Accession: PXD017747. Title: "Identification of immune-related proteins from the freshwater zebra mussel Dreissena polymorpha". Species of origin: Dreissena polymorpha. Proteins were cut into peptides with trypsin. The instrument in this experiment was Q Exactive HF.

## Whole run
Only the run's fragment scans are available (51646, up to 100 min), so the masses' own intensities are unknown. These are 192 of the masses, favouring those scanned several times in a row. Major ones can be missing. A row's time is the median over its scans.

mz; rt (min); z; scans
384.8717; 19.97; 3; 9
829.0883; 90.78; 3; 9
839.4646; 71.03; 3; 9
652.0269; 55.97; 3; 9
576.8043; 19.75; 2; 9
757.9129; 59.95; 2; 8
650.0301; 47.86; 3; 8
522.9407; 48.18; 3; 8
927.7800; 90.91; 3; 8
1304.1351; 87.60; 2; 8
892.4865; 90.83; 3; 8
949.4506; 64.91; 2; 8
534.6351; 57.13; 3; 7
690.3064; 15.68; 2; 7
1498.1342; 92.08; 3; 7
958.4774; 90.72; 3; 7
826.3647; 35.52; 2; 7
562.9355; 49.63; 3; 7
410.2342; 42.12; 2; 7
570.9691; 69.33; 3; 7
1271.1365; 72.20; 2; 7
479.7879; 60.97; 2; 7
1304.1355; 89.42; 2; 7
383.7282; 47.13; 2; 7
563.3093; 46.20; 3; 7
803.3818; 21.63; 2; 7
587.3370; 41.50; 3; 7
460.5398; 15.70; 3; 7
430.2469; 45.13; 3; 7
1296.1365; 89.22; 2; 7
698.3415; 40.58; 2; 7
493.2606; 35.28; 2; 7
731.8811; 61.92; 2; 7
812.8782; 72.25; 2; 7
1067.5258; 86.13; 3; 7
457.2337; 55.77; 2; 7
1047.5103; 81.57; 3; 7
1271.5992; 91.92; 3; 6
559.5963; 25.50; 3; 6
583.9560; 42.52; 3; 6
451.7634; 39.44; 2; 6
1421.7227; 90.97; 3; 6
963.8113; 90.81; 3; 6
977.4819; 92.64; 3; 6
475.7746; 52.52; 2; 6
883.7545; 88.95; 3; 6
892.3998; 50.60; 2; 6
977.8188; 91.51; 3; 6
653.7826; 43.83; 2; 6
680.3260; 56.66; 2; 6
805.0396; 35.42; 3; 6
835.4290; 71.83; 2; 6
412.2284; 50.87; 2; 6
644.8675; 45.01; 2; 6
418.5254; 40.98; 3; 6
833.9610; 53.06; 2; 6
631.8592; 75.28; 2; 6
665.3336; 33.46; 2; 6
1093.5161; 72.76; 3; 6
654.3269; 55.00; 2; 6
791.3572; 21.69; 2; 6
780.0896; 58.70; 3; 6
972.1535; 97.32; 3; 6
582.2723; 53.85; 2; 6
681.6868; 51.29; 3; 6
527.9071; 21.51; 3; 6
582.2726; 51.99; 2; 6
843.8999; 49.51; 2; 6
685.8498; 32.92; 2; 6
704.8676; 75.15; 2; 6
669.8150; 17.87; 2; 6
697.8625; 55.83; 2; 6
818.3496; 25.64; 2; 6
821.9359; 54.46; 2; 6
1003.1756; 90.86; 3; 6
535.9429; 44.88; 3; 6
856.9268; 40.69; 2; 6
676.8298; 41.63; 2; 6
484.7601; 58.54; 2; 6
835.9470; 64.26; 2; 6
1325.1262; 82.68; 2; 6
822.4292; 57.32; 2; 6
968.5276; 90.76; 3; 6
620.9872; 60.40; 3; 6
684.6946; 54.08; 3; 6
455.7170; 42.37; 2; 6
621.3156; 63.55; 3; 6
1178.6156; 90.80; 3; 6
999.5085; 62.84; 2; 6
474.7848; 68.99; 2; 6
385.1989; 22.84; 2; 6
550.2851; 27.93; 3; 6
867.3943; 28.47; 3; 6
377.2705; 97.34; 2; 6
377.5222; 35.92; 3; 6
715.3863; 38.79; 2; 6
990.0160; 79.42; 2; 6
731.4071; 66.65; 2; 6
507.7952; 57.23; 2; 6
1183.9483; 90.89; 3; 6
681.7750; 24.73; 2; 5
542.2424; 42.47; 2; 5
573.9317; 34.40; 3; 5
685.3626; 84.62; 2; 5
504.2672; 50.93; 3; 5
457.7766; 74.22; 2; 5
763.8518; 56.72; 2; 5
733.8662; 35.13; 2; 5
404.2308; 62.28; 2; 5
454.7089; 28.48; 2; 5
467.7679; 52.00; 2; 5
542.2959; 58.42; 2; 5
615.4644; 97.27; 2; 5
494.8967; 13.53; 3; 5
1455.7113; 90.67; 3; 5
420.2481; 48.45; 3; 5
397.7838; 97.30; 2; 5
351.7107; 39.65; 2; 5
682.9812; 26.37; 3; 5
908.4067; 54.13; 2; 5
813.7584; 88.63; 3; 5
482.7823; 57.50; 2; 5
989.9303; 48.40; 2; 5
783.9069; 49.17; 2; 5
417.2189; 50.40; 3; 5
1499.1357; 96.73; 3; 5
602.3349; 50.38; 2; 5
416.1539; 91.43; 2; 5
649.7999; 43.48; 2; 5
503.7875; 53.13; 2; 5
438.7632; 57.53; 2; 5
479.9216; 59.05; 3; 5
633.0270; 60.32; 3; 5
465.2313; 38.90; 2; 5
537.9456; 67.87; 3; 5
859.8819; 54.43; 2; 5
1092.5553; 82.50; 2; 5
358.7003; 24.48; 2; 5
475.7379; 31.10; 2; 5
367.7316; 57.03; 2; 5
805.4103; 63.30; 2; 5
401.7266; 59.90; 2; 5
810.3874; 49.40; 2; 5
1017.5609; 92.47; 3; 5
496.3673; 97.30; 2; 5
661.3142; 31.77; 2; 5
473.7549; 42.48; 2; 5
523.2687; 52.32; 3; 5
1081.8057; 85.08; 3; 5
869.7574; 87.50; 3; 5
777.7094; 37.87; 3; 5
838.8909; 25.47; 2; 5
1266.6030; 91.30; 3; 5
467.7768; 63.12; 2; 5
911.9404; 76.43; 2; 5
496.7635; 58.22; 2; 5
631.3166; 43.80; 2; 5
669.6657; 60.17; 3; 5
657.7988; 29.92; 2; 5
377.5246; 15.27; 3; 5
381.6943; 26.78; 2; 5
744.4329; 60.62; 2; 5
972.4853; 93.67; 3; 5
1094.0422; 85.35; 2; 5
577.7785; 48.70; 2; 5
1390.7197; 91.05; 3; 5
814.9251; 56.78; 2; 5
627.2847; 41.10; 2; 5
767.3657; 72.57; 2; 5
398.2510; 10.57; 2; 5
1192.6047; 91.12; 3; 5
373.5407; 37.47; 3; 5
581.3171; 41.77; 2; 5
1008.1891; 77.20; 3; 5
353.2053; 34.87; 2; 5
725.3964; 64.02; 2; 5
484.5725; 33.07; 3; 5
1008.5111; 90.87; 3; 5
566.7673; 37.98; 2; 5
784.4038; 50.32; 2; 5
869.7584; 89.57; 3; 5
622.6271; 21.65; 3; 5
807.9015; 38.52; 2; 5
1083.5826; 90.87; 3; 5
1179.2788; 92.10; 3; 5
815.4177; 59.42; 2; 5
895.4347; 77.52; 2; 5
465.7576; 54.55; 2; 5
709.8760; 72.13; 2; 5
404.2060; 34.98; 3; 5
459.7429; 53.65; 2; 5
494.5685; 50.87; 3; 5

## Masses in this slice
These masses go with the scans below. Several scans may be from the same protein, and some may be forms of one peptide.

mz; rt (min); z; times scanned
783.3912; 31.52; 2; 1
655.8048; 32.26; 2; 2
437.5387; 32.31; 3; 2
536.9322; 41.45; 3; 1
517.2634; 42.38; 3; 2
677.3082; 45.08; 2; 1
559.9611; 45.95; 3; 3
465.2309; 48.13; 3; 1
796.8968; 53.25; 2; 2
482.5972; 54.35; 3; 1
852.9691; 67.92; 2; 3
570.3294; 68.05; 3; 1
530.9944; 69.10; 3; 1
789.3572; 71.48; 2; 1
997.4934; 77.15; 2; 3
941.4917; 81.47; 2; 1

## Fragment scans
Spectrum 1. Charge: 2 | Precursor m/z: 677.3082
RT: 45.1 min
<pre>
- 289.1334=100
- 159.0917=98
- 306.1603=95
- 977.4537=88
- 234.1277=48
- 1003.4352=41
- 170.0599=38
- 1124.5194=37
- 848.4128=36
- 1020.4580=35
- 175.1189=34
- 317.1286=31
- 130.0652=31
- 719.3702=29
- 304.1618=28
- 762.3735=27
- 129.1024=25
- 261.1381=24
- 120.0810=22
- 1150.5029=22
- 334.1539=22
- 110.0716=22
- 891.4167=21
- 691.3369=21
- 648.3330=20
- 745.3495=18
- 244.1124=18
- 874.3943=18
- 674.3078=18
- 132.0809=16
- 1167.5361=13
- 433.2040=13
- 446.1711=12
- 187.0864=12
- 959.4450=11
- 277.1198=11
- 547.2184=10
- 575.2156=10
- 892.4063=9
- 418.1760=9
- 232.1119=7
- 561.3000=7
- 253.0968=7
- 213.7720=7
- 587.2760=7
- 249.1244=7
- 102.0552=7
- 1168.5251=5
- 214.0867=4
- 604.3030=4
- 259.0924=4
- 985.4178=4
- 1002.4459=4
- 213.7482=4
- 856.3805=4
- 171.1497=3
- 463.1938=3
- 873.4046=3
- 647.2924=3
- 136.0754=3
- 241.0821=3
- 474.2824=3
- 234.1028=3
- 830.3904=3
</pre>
Peaks accounted for:
102.0552 → imm. E
120.0810 → imm. F
159.0917 → imm. W
175.1189 → y1
241.0821 → EE-H2O internal
249.1244 → FE-CO internal
259.0924 → EE internal
277.1198 → FE internal
304.1618 → y2
306.1603 → a2
334.1539 → b2
433.2040 → y3
463.1938 → b3
587.2760 → y4-NH3
604.3030 → y4
674.3078 → y5-NH3
691.3369 → y5
745.3495 → y6-NH3
762.3735 → y6
873.4046 → y7-H2O
874.3943 → y7-NH3
891.4167 → y7
1002.4459 → y8-H2O
1003.4352 → y8-NH3
1020.4580 → y8
1150.5029 → y9-NH3
1167.5361 → y9
Candidate: WFEEASK(+43.01)EER [90%]
From: Ferritin (DPMN_167929, A0A9D4IZ26)

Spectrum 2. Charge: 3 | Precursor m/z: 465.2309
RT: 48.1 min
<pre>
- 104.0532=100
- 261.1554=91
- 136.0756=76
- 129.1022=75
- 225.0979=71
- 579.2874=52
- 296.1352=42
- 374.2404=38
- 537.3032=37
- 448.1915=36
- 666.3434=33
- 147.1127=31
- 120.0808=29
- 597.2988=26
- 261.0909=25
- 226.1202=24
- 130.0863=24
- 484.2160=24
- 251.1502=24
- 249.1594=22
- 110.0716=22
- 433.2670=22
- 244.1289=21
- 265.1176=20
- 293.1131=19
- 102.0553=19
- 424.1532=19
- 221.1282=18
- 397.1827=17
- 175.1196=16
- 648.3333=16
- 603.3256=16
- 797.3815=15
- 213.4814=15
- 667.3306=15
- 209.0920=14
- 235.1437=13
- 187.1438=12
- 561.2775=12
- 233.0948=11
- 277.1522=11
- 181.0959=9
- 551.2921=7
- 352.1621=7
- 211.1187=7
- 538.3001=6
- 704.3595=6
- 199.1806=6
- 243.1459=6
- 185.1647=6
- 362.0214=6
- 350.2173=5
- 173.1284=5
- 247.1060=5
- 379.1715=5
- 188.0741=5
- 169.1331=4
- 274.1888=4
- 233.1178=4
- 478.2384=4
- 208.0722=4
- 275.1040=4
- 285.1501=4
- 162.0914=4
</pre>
Peaks accounted for:
102.0553 → imm. E
104.0532 → imm. M
110.0716 → imm. H
129.1022 → y1-H2O
130.0863 → y1-NH3
136.0756 → imm. Y
147.1127 → y1
225.0979 → b2
233.0948 → ME-CO internal
243.1459 → y2-H2O
244.1289 → y2-NH3
249.1594 → YI-CO internal
261.0909 → ME internal
261.1554 → y2
265.1176 → EY-CO internal
275.1040 → EY-H2O internal
277.1522 → YI internal
293.1131 → EY internal
296.1352 → b3
374.2404 → y3
379.1715 → b4-H2O
397.1827 → b4
424.1532 → MEY internal
484.2160 → b5
537.3032 → y4
579.2874 → b6-H2O
597.2988 → b6
648.3333 → y5-H2O
666.3434 → y5
797.3815 → y6
Candidate: SHATSLMEYINK [99%]
From: Ferritin (DPMN_167929, A0A9D4IZ26)

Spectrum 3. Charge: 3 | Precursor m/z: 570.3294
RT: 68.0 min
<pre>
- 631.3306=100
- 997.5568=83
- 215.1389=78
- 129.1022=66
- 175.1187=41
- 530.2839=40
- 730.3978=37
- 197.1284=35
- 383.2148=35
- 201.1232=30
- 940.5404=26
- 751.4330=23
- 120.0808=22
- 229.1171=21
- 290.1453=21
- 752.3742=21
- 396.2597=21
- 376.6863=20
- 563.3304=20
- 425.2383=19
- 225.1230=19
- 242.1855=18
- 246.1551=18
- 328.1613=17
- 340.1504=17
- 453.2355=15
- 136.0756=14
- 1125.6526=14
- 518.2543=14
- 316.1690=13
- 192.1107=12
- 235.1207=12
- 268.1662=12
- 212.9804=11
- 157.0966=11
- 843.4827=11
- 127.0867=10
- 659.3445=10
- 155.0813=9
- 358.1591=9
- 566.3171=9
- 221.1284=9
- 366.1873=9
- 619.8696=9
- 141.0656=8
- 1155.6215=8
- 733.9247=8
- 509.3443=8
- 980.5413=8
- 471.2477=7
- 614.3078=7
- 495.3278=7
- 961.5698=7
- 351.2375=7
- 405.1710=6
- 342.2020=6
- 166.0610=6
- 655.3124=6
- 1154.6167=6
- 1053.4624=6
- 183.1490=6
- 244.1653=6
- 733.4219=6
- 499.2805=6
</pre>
Peaks accounted for: -
Candidate: unidentified

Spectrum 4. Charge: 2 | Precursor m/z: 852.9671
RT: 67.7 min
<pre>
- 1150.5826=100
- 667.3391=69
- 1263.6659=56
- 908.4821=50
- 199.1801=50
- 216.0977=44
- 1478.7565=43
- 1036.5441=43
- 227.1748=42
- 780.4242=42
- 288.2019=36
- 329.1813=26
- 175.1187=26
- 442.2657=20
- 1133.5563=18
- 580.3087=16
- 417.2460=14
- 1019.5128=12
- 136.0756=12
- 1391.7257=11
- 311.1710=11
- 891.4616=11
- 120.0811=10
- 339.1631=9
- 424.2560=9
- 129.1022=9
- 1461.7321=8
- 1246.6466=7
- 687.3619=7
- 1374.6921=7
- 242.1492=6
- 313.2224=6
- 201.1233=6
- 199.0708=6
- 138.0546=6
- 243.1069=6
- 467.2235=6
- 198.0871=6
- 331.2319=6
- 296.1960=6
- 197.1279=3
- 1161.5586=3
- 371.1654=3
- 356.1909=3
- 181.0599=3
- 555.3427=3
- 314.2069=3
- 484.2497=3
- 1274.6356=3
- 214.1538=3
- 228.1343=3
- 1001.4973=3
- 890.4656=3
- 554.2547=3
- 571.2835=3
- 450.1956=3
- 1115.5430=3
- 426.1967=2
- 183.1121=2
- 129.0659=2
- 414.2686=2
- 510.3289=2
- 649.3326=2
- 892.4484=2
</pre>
Peaks accounted for:
136.0756 → imm. Y
175.1187 → y1
183.1121 → LS-H2O internal
198.0871 → SQ-H2O internal
199.1801 → a2
201.1233 → LS internal
214.1538 → QL-CO internal
216.0977 → SQ internal
227.1748 → b2
228.1343 → LN internal
242.1492 → QL internal
243.1069 → NQ internal
288.2019 → y2
296.1960 → b3-H2O
311.1710 → LSQ-H2O internal
314.2069 → b3
329.1813 → LSQ internal
356.1909 → QLN internal
371.1654 → NQQ internal
414.2686 → a4
417.2460 → y3
424.2560 → b4-H2O
442.2657 → b4
484.2497 → QLNQ internal
580.3087 → y4
649.3326 → y5-H2O
667.3391 → y5
687.3619 → y11-H2O²⁺
780.4242 → y6
890.4656 → y7-H2O
891.4616 → y7-NH3
908.4821 → y7
1019.5128 → y8-NH3
1036.5441 → y8
1133.5563 → y9-NH3
1150.5826 → y9
1246.6466 → y10-NH3
1263.6659 → y10
1374.6921 → y11-NH3
1391.7257 → y11
1461.7321 → y12-NH3
1478.7565 → y12
Candidate: ILSQLNQQISYELR [99%]
From: Ferritin (DPMN_167929, A0A9D4IZ26)

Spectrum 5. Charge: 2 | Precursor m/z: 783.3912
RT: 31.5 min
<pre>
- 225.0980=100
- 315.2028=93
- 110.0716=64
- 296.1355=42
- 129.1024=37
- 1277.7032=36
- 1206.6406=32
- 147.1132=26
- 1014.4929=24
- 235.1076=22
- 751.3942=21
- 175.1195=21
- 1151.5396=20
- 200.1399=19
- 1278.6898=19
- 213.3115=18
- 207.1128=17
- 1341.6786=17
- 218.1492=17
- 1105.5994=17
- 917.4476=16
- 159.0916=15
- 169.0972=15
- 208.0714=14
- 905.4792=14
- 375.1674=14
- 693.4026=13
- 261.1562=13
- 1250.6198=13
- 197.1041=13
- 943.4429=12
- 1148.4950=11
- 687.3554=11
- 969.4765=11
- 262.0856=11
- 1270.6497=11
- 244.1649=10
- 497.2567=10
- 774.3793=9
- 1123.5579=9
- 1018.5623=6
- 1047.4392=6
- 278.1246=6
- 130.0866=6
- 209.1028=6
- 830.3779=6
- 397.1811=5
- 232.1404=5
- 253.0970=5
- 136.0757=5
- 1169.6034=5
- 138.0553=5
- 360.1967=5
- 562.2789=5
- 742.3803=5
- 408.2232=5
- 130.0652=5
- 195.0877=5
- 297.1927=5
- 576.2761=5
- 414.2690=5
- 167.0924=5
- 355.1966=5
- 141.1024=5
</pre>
Against scan 2, the neutral mass is about 172.10 Da heavier. Shared peaks include that scan's b2, b3 and b4. Shifted by that mass: that scan's y6 to 969.4765 (y7 here).
Peaks accounted for:
110.0716 → imm. H
136.0757 → imm. Y
175.1195 → y1
197.1041 → a2
225.0980 → b2
278.1246 → b3-H2O
296.1355 → b3
397.1811 → b4
693.4026 → y5
751.3942 → prec-CH4SO²⁺
774.3793 → prec-H2O²⁺
905.4792 → y7-CH4SO
969.4765 → y7
1018.5623 → y8-CH4SO
1105.5994 → y9-CH4SO
1169.6034 → y9
1206.6406 → y10-CH4SO
1270.6497 → y10
1341.6786 → y11
Candidate: SHATSLM(+15.99)EYINKR [99%]
From: Ferritin (DPMN_167929, A0A9D4IZ26)

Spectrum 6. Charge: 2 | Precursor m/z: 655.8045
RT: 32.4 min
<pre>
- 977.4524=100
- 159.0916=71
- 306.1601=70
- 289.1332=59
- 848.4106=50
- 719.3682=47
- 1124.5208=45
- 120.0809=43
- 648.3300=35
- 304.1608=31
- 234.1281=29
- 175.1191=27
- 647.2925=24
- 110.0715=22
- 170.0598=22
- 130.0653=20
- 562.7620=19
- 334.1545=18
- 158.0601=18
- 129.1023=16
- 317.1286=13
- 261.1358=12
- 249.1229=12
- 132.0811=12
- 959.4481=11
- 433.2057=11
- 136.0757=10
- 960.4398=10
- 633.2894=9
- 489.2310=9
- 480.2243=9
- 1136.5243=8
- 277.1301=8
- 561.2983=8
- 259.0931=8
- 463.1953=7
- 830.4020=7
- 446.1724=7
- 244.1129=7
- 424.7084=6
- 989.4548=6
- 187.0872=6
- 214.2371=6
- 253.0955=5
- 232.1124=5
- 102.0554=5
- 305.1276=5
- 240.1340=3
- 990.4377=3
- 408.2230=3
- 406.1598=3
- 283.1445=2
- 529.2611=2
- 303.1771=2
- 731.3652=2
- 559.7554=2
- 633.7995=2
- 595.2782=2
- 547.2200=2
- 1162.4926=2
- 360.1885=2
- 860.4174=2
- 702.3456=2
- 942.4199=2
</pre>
Compared with scan 1, this peptide measures about 43.01 Da lighter. Recurring here: that scan's b2, b3, y1, y2 and y3. Moved by the same mass: scan 1's y4 to 561.2983, y5 to 648.3300, y6 to 719.3682, y7 to 848.4106, y8 to 977.4524.
Peaks accounted for:
102.0554 → imm. E
120.0809 → imm. F
159.0916 → imm. W
175.1191 → y1
259.0931 → EE internal
304.1608 → y2
306.1601 → a2
334.1545 → b2
360.1885 → y6²⁺
406.1598 → FEE internal
424.7084 → y7²⁺
433.2057 → y3
463.1953 → b3
480.2243 → y8-H2O²⁺
489.2310 → y8²⁺
561.2983 → y4
562.7620 → y9²⁺
647.2925 → prec-NH3²⁺
648.3300 → y5
702.3456 → y6-NH3
719.3682 → y6
830.4020 → y7-H2O
848.4106 → y7
959.4481 → y8-H2O
977.4524 → y8
1124.5208 → y9
Candidate: WFEEASKEER [99%]
From: Ferritin (DPMN_167929, A0A9D4IZ26)

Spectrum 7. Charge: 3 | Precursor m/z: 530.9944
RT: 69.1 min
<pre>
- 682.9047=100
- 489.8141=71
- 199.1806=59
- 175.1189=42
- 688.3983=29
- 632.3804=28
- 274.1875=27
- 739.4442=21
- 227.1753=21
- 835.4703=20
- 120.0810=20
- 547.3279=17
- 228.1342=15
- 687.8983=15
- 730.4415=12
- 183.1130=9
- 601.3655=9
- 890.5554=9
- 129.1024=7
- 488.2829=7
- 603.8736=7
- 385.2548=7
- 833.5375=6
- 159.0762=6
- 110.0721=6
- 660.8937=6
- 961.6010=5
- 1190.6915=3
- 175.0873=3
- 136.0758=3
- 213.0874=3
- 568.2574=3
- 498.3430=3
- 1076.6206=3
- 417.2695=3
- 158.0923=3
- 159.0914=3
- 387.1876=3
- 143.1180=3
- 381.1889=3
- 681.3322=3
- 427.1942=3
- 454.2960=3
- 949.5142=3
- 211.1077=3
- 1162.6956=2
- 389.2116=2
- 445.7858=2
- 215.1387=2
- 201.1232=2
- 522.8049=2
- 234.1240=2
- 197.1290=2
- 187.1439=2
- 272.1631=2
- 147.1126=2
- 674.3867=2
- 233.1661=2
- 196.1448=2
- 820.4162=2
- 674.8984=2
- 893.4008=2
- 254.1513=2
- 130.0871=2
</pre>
Peaks accounted for:
158.0923 → y1-NH3
159.0762 → TG internal
175.1189 → y1
187.1439 → LT-CO internal
197.1290 → PV internal
199.1806 → a2
215.1387 → LT internal
227.1753 → b2
254.1513 → GPV internal
272.1631 → LTG internal
385.2548 → y3
387.1876 → TGLD internal
417.2695 → y7-NH3²⁺
445.7858 → y8-NH3²⁺
454.2960 → y8²⁺
489.8141 → y9²⁺
498.3430 → y4
632.3804 → y12²⁺
674.3867 → y13-NH3²⁺
682.9047 → y13²⁺
730.4415 → y14-H2O²⁺
739.4442 → y14²⁺
833.5375 → y7-NH3
890.5554 → y8-NH3
961.6010 → y9-NH3
Candidate: ILTGLDAGPVRLPLR [99%]
From: N-acetylneuraminate lyase (DPMN_027192, A0A9D4LUT4)
Probable second peptide in the scan: LNFSIVDVR (2+), giving b2 228.1342, y2 274.1875, y3 389.2116, y4 488.2829, y5 601.3655, y6 688.3983, y7 835.4703, y8 949.5142

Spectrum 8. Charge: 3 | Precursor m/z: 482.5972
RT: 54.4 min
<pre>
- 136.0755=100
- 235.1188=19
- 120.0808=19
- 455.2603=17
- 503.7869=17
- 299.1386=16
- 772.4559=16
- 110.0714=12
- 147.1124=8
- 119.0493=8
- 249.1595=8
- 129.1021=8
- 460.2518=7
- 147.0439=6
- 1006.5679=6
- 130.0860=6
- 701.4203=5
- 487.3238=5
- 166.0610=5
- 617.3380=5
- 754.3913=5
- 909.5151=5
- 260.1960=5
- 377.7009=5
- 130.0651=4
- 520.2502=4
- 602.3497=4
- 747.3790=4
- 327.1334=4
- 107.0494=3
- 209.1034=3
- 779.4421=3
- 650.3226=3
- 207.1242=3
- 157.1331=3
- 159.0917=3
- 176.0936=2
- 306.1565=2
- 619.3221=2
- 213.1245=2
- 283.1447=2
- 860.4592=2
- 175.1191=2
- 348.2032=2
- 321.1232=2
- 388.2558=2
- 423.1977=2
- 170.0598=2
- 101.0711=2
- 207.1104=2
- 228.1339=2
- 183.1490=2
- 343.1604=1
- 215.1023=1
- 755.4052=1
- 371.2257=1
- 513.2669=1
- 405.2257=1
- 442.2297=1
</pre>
Peaks accounted for:
101.0711 → imm. Q
110.0714 → imm. H
129.1021 → y1-H2O
130.0860 → y1-NH3
136.0755 → imm. Y
147.1124 → y1
207.1242 → PH-CO internal
209.1034 → HA internal
215.1023 → VD internal
228.1339 → VQ internal
235.1188 → PH internal
260.1960 → y2
299.1386 → a2
306.1565 → PHA internal
327.1334 → b2
343.1604 → DVQ internal
348.2032 → IPH internal
371.2257 → y3-NH3
388.2558 → y3
405.2257 → PHAV internal
423.1977 → HAVD internal
442.2297 → VDVQ internal
455.2603 → y8²⁺
487.3238 → y4
503.7869 → y9²⁺
520.2502 → PHAVD internal
602.3497 → y5
619.3221 → PHAVDV internal
701.4203 → y6
772.4559 → y7
909.5151 → y8
1006.5679 → y9
Candidate: YYIPHAVDVQIK [99%]
From: KY-like immunoglobulin-like domain-containing protein (DPMN_098175, A0A9D4LBM9)

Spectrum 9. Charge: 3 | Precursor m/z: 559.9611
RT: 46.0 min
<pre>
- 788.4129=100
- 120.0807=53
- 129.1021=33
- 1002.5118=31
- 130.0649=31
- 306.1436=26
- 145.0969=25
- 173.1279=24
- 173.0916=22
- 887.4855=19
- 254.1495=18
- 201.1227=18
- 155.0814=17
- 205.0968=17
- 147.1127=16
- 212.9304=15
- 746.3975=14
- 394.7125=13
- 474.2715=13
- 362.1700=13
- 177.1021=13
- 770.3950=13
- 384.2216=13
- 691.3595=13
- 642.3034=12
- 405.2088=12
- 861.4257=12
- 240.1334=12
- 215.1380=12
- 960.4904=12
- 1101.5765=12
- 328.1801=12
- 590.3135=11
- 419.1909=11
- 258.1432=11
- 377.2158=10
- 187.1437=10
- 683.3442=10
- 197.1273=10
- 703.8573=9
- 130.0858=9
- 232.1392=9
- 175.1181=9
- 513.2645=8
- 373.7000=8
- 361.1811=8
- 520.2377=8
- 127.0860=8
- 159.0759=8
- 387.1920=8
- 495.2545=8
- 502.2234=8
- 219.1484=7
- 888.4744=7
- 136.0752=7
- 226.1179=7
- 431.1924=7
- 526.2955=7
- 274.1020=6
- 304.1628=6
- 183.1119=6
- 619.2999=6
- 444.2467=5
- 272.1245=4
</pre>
Peaks accounted for:
120.0807 → imm. F
129.1021 → y1-H2O
130.0858 → y1-NH3
145.0969 → a2
147.1127 → y1
155.0814 → b2-H2O
159.0759 → TG internal
173.0916 → b2
173.1279 → TV-CO internal
177.1021 → GF-CO internal
183.1119 → TV-H2O internal
197.1273 → VP internal
201.1227 → TV internal
205.0968 → GF internal
254.1495 → b3-H2O
258.1432 → y2-H2O
304.1628 → GFV internal
306.1436 → TGF internal
362.1700 → FVD internal
384.2216 → PTGK internal
387.1920 → y3-H2O
394.7125 → y7²⁺
419.1909 → GFVD internal
444.2467 → y8²⁺
513.2645 → PTGKE internal
590.3135 → y5
691.3595 → y6
703.8573 → y13²⁺
770.3950 → y7-H2O
788.4129 → y7
887.4855 → y8
1002.5118 → y9
1101.5765 → y10
Candidate: ATVTGFVDVPTGKEEK [99%]
From: Cathepsin L (DPMN_046119, A0A9D4D7B4)

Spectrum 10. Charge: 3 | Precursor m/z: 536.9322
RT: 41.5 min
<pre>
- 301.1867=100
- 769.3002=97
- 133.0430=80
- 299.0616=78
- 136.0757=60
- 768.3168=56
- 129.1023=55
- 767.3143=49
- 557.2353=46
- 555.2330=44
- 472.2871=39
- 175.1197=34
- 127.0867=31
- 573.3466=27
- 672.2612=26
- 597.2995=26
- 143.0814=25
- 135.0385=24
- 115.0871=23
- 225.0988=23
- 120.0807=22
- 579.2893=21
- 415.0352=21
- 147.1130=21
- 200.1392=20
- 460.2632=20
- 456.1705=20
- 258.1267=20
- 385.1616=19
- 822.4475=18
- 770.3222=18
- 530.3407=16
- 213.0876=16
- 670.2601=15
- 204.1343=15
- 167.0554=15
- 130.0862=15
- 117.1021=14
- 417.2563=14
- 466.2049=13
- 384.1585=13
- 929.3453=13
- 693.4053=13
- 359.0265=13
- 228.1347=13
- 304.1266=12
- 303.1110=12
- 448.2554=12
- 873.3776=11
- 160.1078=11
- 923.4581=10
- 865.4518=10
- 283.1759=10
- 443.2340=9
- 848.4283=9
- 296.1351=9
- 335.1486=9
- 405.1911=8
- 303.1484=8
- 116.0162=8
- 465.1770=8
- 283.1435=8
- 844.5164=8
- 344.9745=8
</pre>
Compared with scan 5, the neutral mass is about 43.01 Da heavier. Shared peaks include scan 5's b2, b3 and y1.
Peaks accounted for:
136.0757 → imm. Y
175.1197 → y1
225.0988 → b2
296.1351 → b3
443.2340 → y3-NH3
460.2632 → y3
466.2049 → b5-H2O
573.3466 → y4
579.2893 → b6-H2O
597.2995 → b6
848.4283 → y6-NH3
865.4518 → y6
873.3776 → b8
Candidate: SHATSLM(+15.99)EYINK(+43.01)R [90%]
From: Ferritin (DPMN_167929, A0A9D4IZ26)

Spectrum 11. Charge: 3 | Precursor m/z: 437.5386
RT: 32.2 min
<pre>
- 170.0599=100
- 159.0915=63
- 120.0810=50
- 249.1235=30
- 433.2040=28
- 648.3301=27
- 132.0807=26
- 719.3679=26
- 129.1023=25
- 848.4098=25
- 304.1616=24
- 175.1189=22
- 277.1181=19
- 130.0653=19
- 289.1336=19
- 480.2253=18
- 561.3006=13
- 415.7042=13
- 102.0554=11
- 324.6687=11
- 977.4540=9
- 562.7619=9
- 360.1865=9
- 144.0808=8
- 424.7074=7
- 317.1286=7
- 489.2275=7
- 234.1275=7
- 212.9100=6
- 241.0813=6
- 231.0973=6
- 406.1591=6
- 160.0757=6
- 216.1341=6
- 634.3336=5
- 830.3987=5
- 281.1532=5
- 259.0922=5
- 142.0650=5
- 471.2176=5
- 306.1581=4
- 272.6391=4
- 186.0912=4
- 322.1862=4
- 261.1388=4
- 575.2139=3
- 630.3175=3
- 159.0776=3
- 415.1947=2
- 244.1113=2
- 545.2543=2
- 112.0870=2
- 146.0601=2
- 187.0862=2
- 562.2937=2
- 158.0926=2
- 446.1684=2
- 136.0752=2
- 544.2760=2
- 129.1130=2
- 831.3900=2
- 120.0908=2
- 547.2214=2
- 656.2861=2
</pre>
The same neutral mass as scan 6, at another charge and at about the same time. The peaks in common include that scan's y5, y6, y6²⁺, y7, y7²⁺, y8, y8²⁺ and y9²⁺.
Peaks accounted for:
102.0554 → imm. E
112.0870 → imm. R-NH3
120.0810 → imm. F
129.1130 → imm. R
158.0926 → y1-NH3
159.0776 → AS internal
159.0915 → imm. W
175.1189 → y1
216.1341 → SK internal
231.0973 → EE-CO internal
241.0813 → EE-H2O internal
249.1235 → FE-CO internal
259.0922 → EE internal
272.6391 → y4-NH3²⁺
277.1181 → FE internal
281.1532 → y4²⁺
304.1616 → y2
306.1581 → a2
324.6687 → y5²⁺
360.1865 → y6²⁺
406.1591 → FEE internal
415.1947 → y3-H2O
415.7042 → y7-H2O²⁺
424.7074 → y7²⁺
433.2040 → y3
480.2253 → y8-H2O²⁺
489.2275 → y8²⁺
544.2760 → y4-NH3
561.3006 → y4
562.7619 → y9²⁺
630.3175 → y5-H2O
648.3301 → y5
719.3679 → y6
830.3987 → y7-H2O
831.3900 → y7-NH3
848.4098 → y7
977.4540 → y8
Candidate: WFEEASKEER [99%]
From: Ferritin (DPMN_167929, A0A9D4IZ26)

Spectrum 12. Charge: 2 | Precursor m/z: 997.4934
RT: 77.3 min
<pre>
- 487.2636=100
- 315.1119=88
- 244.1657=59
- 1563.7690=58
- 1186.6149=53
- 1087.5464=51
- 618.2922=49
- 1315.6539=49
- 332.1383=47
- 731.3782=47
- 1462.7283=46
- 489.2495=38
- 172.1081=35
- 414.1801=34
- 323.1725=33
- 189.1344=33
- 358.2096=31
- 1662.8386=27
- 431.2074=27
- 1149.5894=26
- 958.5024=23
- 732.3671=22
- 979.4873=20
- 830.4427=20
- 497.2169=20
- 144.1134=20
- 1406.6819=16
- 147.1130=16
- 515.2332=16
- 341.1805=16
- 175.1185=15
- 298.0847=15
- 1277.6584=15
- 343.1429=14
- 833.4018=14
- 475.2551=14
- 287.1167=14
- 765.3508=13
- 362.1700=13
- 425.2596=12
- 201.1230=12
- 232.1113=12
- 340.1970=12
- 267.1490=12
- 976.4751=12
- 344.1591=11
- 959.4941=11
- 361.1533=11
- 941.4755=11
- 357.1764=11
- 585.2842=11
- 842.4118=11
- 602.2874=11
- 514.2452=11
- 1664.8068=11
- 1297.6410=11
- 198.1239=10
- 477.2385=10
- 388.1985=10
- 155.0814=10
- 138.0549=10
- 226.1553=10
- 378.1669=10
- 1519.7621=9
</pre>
Peaks accounted for: -
Candidate: not identified
Several fragments fit a peptide of similar m/z: IPTYLEQGLTLYDPSQR (2+), giving y1 175.1185, b4 475.2551, y4 487.2636, y5 602.2874, y6 765.3508, y8 979.4873, y10 1149.5894, y12 1406.6819

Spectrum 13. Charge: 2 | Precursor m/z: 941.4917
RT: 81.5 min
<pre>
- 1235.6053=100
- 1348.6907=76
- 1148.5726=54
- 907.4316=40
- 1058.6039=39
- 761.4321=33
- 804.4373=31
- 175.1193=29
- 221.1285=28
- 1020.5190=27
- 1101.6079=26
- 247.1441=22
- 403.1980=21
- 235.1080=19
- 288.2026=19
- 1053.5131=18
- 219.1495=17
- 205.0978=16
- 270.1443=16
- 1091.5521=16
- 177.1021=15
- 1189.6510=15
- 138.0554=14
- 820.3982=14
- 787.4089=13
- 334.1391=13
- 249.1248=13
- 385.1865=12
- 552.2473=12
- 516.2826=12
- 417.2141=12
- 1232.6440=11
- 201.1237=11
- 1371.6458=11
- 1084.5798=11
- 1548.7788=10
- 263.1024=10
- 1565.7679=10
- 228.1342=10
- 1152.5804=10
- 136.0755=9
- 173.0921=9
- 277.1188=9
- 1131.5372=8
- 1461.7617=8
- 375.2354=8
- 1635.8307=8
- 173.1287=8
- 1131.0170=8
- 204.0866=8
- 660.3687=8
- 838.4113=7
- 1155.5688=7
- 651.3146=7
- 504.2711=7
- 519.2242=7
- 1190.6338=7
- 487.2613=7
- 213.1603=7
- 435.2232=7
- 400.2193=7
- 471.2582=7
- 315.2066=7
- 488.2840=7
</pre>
Peaks accounted for:
173.1287 → SI-CO internal
175.1193 → y1
201.1237 → SI internal
219.1495 → a2
235.1080 → FS internal
247.1441 → b2
288.2026 → y2
375.2354 → y3
403.1980 → b4-H2O
435.2232 → FSSI internal
516.2826 → b5-H2O
660.3687 → y6
820.3982 → y7
907.4316 → y8
1020.5190 → y9
1091.5521 → y10
1131.5372 → y11-NH3
1148.5726 → y11
1235.6053 → y12
1348.6907 → y13
1461.7617 → y14
1635.8307 → y16
Candidate: VFSSIISGAISC(+57.02)GVESLR [99%]
From: Stanniocalcin (DPMN_115961, A0A9D4KMP2)

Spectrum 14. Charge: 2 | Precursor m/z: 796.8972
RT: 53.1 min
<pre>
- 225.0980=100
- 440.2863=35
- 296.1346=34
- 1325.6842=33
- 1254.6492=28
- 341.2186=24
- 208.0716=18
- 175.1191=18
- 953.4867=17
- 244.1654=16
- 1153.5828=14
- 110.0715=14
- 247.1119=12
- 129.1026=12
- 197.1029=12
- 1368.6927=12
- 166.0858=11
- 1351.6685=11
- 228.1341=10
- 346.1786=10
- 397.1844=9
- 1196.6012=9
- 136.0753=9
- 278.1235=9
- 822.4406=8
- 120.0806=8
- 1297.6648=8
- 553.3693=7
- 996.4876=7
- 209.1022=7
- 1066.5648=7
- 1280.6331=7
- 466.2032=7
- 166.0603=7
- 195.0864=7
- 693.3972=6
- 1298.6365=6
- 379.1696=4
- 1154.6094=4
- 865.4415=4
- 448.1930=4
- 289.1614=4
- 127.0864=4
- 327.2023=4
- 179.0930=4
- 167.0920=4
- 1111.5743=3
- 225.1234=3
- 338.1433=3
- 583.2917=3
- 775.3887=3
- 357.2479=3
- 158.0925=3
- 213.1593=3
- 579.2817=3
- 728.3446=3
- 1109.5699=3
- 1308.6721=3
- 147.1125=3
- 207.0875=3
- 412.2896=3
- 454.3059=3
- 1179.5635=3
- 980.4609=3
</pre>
Peaks accounted for: -
Candidate: none found

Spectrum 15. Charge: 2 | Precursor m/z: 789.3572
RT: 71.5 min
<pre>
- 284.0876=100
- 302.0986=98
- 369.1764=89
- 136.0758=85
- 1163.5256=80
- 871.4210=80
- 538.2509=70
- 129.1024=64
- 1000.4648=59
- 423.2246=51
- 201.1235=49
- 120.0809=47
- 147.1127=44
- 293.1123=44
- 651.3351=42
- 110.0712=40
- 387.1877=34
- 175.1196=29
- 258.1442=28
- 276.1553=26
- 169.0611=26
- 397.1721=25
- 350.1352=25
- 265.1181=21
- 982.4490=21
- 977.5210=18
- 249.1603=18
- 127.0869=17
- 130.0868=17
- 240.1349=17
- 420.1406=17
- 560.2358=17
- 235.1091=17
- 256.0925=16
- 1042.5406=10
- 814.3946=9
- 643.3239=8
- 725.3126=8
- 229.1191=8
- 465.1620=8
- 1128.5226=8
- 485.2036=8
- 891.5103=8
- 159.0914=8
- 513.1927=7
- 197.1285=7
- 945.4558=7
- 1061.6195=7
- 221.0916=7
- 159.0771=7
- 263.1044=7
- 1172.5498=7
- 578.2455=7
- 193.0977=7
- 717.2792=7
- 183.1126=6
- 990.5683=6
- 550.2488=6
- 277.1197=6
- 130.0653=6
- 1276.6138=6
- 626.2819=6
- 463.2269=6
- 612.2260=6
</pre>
Peaks accounted for:
120.0809 → imm. F
129.1024 → y1-H2O
130.0868 → y1-NH3
136.0758 → imm. Y
147.1127 → y1
159.0771 → a2
169.0611 → b2-H2O
193.0977 → GY-CO internal
201.1235 → DI-CO internal
221.0916 → GY internal
229.1191 → DI internal
235.1091 → DF-CO internal
258.1442 → y2-H2O
263.1044 → DF internal
265.1181 → YE-CO internal
276.1553 → y2
277.1197 → FE internal
284.0876 → b3-H2O
293.1123 → YE internal
302.0986 → b3
350.1352 → YEG internal
397.1721 → b4-H2O
423.2246 → y3
538.2509 → y4
550.2488 → a5
560.2358 → b5-H2O
578.2455 → b5
651.3351 → y5
814.3946 → y6
871.4210 → y7
982.4490 → y8-H2O
1000.4648 → y8
1163.5256 → y9
1276.6138 → y10
Candidate: EGDIYEGYIDFEK [99%]
From: KY-like immunoglobulin-like domain-containing protein (DPMN_098175, A0A9D4LBM9)

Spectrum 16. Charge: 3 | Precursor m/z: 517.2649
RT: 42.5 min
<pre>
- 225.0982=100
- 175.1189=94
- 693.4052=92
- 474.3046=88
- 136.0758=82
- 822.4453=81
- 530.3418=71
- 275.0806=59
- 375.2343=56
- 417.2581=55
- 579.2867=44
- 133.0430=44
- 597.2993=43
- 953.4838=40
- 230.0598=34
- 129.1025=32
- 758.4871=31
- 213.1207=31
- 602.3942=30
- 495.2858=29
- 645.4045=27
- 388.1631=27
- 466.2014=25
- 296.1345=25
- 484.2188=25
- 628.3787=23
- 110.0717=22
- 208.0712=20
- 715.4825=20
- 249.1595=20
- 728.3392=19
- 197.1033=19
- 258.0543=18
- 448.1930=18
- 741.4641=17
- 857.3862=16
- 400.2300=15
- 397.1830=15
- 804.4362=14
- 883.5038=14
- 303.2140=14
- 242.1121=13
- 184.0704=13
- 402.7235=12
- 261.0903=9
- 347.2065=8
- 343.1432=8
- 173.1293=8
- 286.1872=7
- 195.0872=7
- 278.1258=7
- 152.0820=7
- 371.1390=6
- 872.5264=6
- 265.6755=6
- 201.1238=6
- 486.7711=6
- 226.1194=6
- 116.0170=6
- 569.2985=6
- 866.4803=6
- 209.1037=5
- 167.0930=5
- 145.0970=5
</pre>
Compared with scan 5, the neutral mass is about 15.99 Da lighter. Recurring here: scan 5's b2, b3, b4, y1 and y5. Moved by the same mass: scan 5's y7 to 953.4838.
Peaks accounted for:
110.0717 → imm. H
136.0758 → imm. Y
173.1293 → SL-CO internal
175.1189 → y1
197.1033 → a2
201.1238 → SL internal
209.1037 → HA internal
225.0982 → b2
261.0903 → ME internal
265.6755 → y4²⁺
278.1258 → b3-H2O
286.1872 → y2-NH3
296.1345 → b3
303.2140 → y2
347.2065 → y5²⁺
397.1830 → b4
400.2300 → y3-NH3
402.7235 → y6-H2O²⁺
417.2581 → y3
466.2014 → b5-H2O
484.2188 → b5
530.3418 → y4
579.2867 → b6-H2O
597.2993 → b6
693.4052 → y5
728.3392 → b7
804.4362 → y6-H2O
822.4453 → y6
857.3862 → b8
953.4838 → y7
Candidate: SHATSLMEYINKR [99%]
From: Ferritin (DPMN_167929, A0A9D4IZ26)

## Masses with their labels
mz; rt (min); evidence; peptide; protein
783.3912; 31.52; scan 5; SHATSLM(+15.99)EYINKR; Ferritin (A0A9D4IZ26)
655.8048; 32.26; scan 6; WFEEASKEER; Ferritin (A0A9D4IZ26)
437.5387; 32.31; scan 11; WFEEASKEER; Ferritin (A0A9D4IZ26)
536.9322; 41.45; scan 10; SHATSLM(+15.99)EYINK(+43.01)R; Ferritin (A0A9D4IZ26)
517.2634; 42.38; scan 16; SHATSLMEYINKR; Ferritin (A0A9D4IZ26)
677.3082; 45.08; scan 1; WFEEASK(+43.01)EER; Ferritin (A0A9D4IZ26)
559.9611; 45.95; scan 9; ATVTGFVDVPTGKEEK; Cathepsin L (A0A9D4D7B4)
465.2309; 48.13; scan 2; SHATSLMEYINK; Ferritin (A0A9D4IZ26)
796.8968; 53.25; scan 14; not assigned; -
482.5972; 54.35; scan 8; YYIPHAVDVQIK; KY-like immunoglobulin-like domain-containing protein (A0A9D4LBM9)
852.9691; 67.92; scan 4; ILSQLNQQISYELR; Ferritin (A0A9D4IZ26)
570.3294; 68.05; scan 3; not assigned; -
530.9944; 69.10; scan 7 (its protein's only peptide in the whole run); ILTGLDAGPVRLPLR; N-acetylneuraminate lyase (A0A9D4LUT4) (rests on one peptide)
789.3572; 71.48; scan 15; EGDIYEGYIDFEK; KY-like immunoglobulin-like domain-containing protein (A0A9D4LBM9)
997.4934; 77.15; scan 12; not assigned; -
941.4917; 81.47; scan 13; VFSSIISGAISC(+57.02)GVESLR; Stanniocalcin (A0A9D4KMP2)

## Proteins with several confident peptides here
- Scans 1, 2, 4, 5, 6, 10, 11 and 16: 4 peptides of Ferritin (DPMN_167929, A0A9D4IZ26). These scans cover residues 26-39 and 64-86 of its 298 residues.
- Scans 8 and 15: 2 peptides of KY-like immunoglobulin-like domain-containing protein (DPMN_098175, A0A9D4LBM9). These scans cover residues 160-171 and 183-195 of its 223 residues.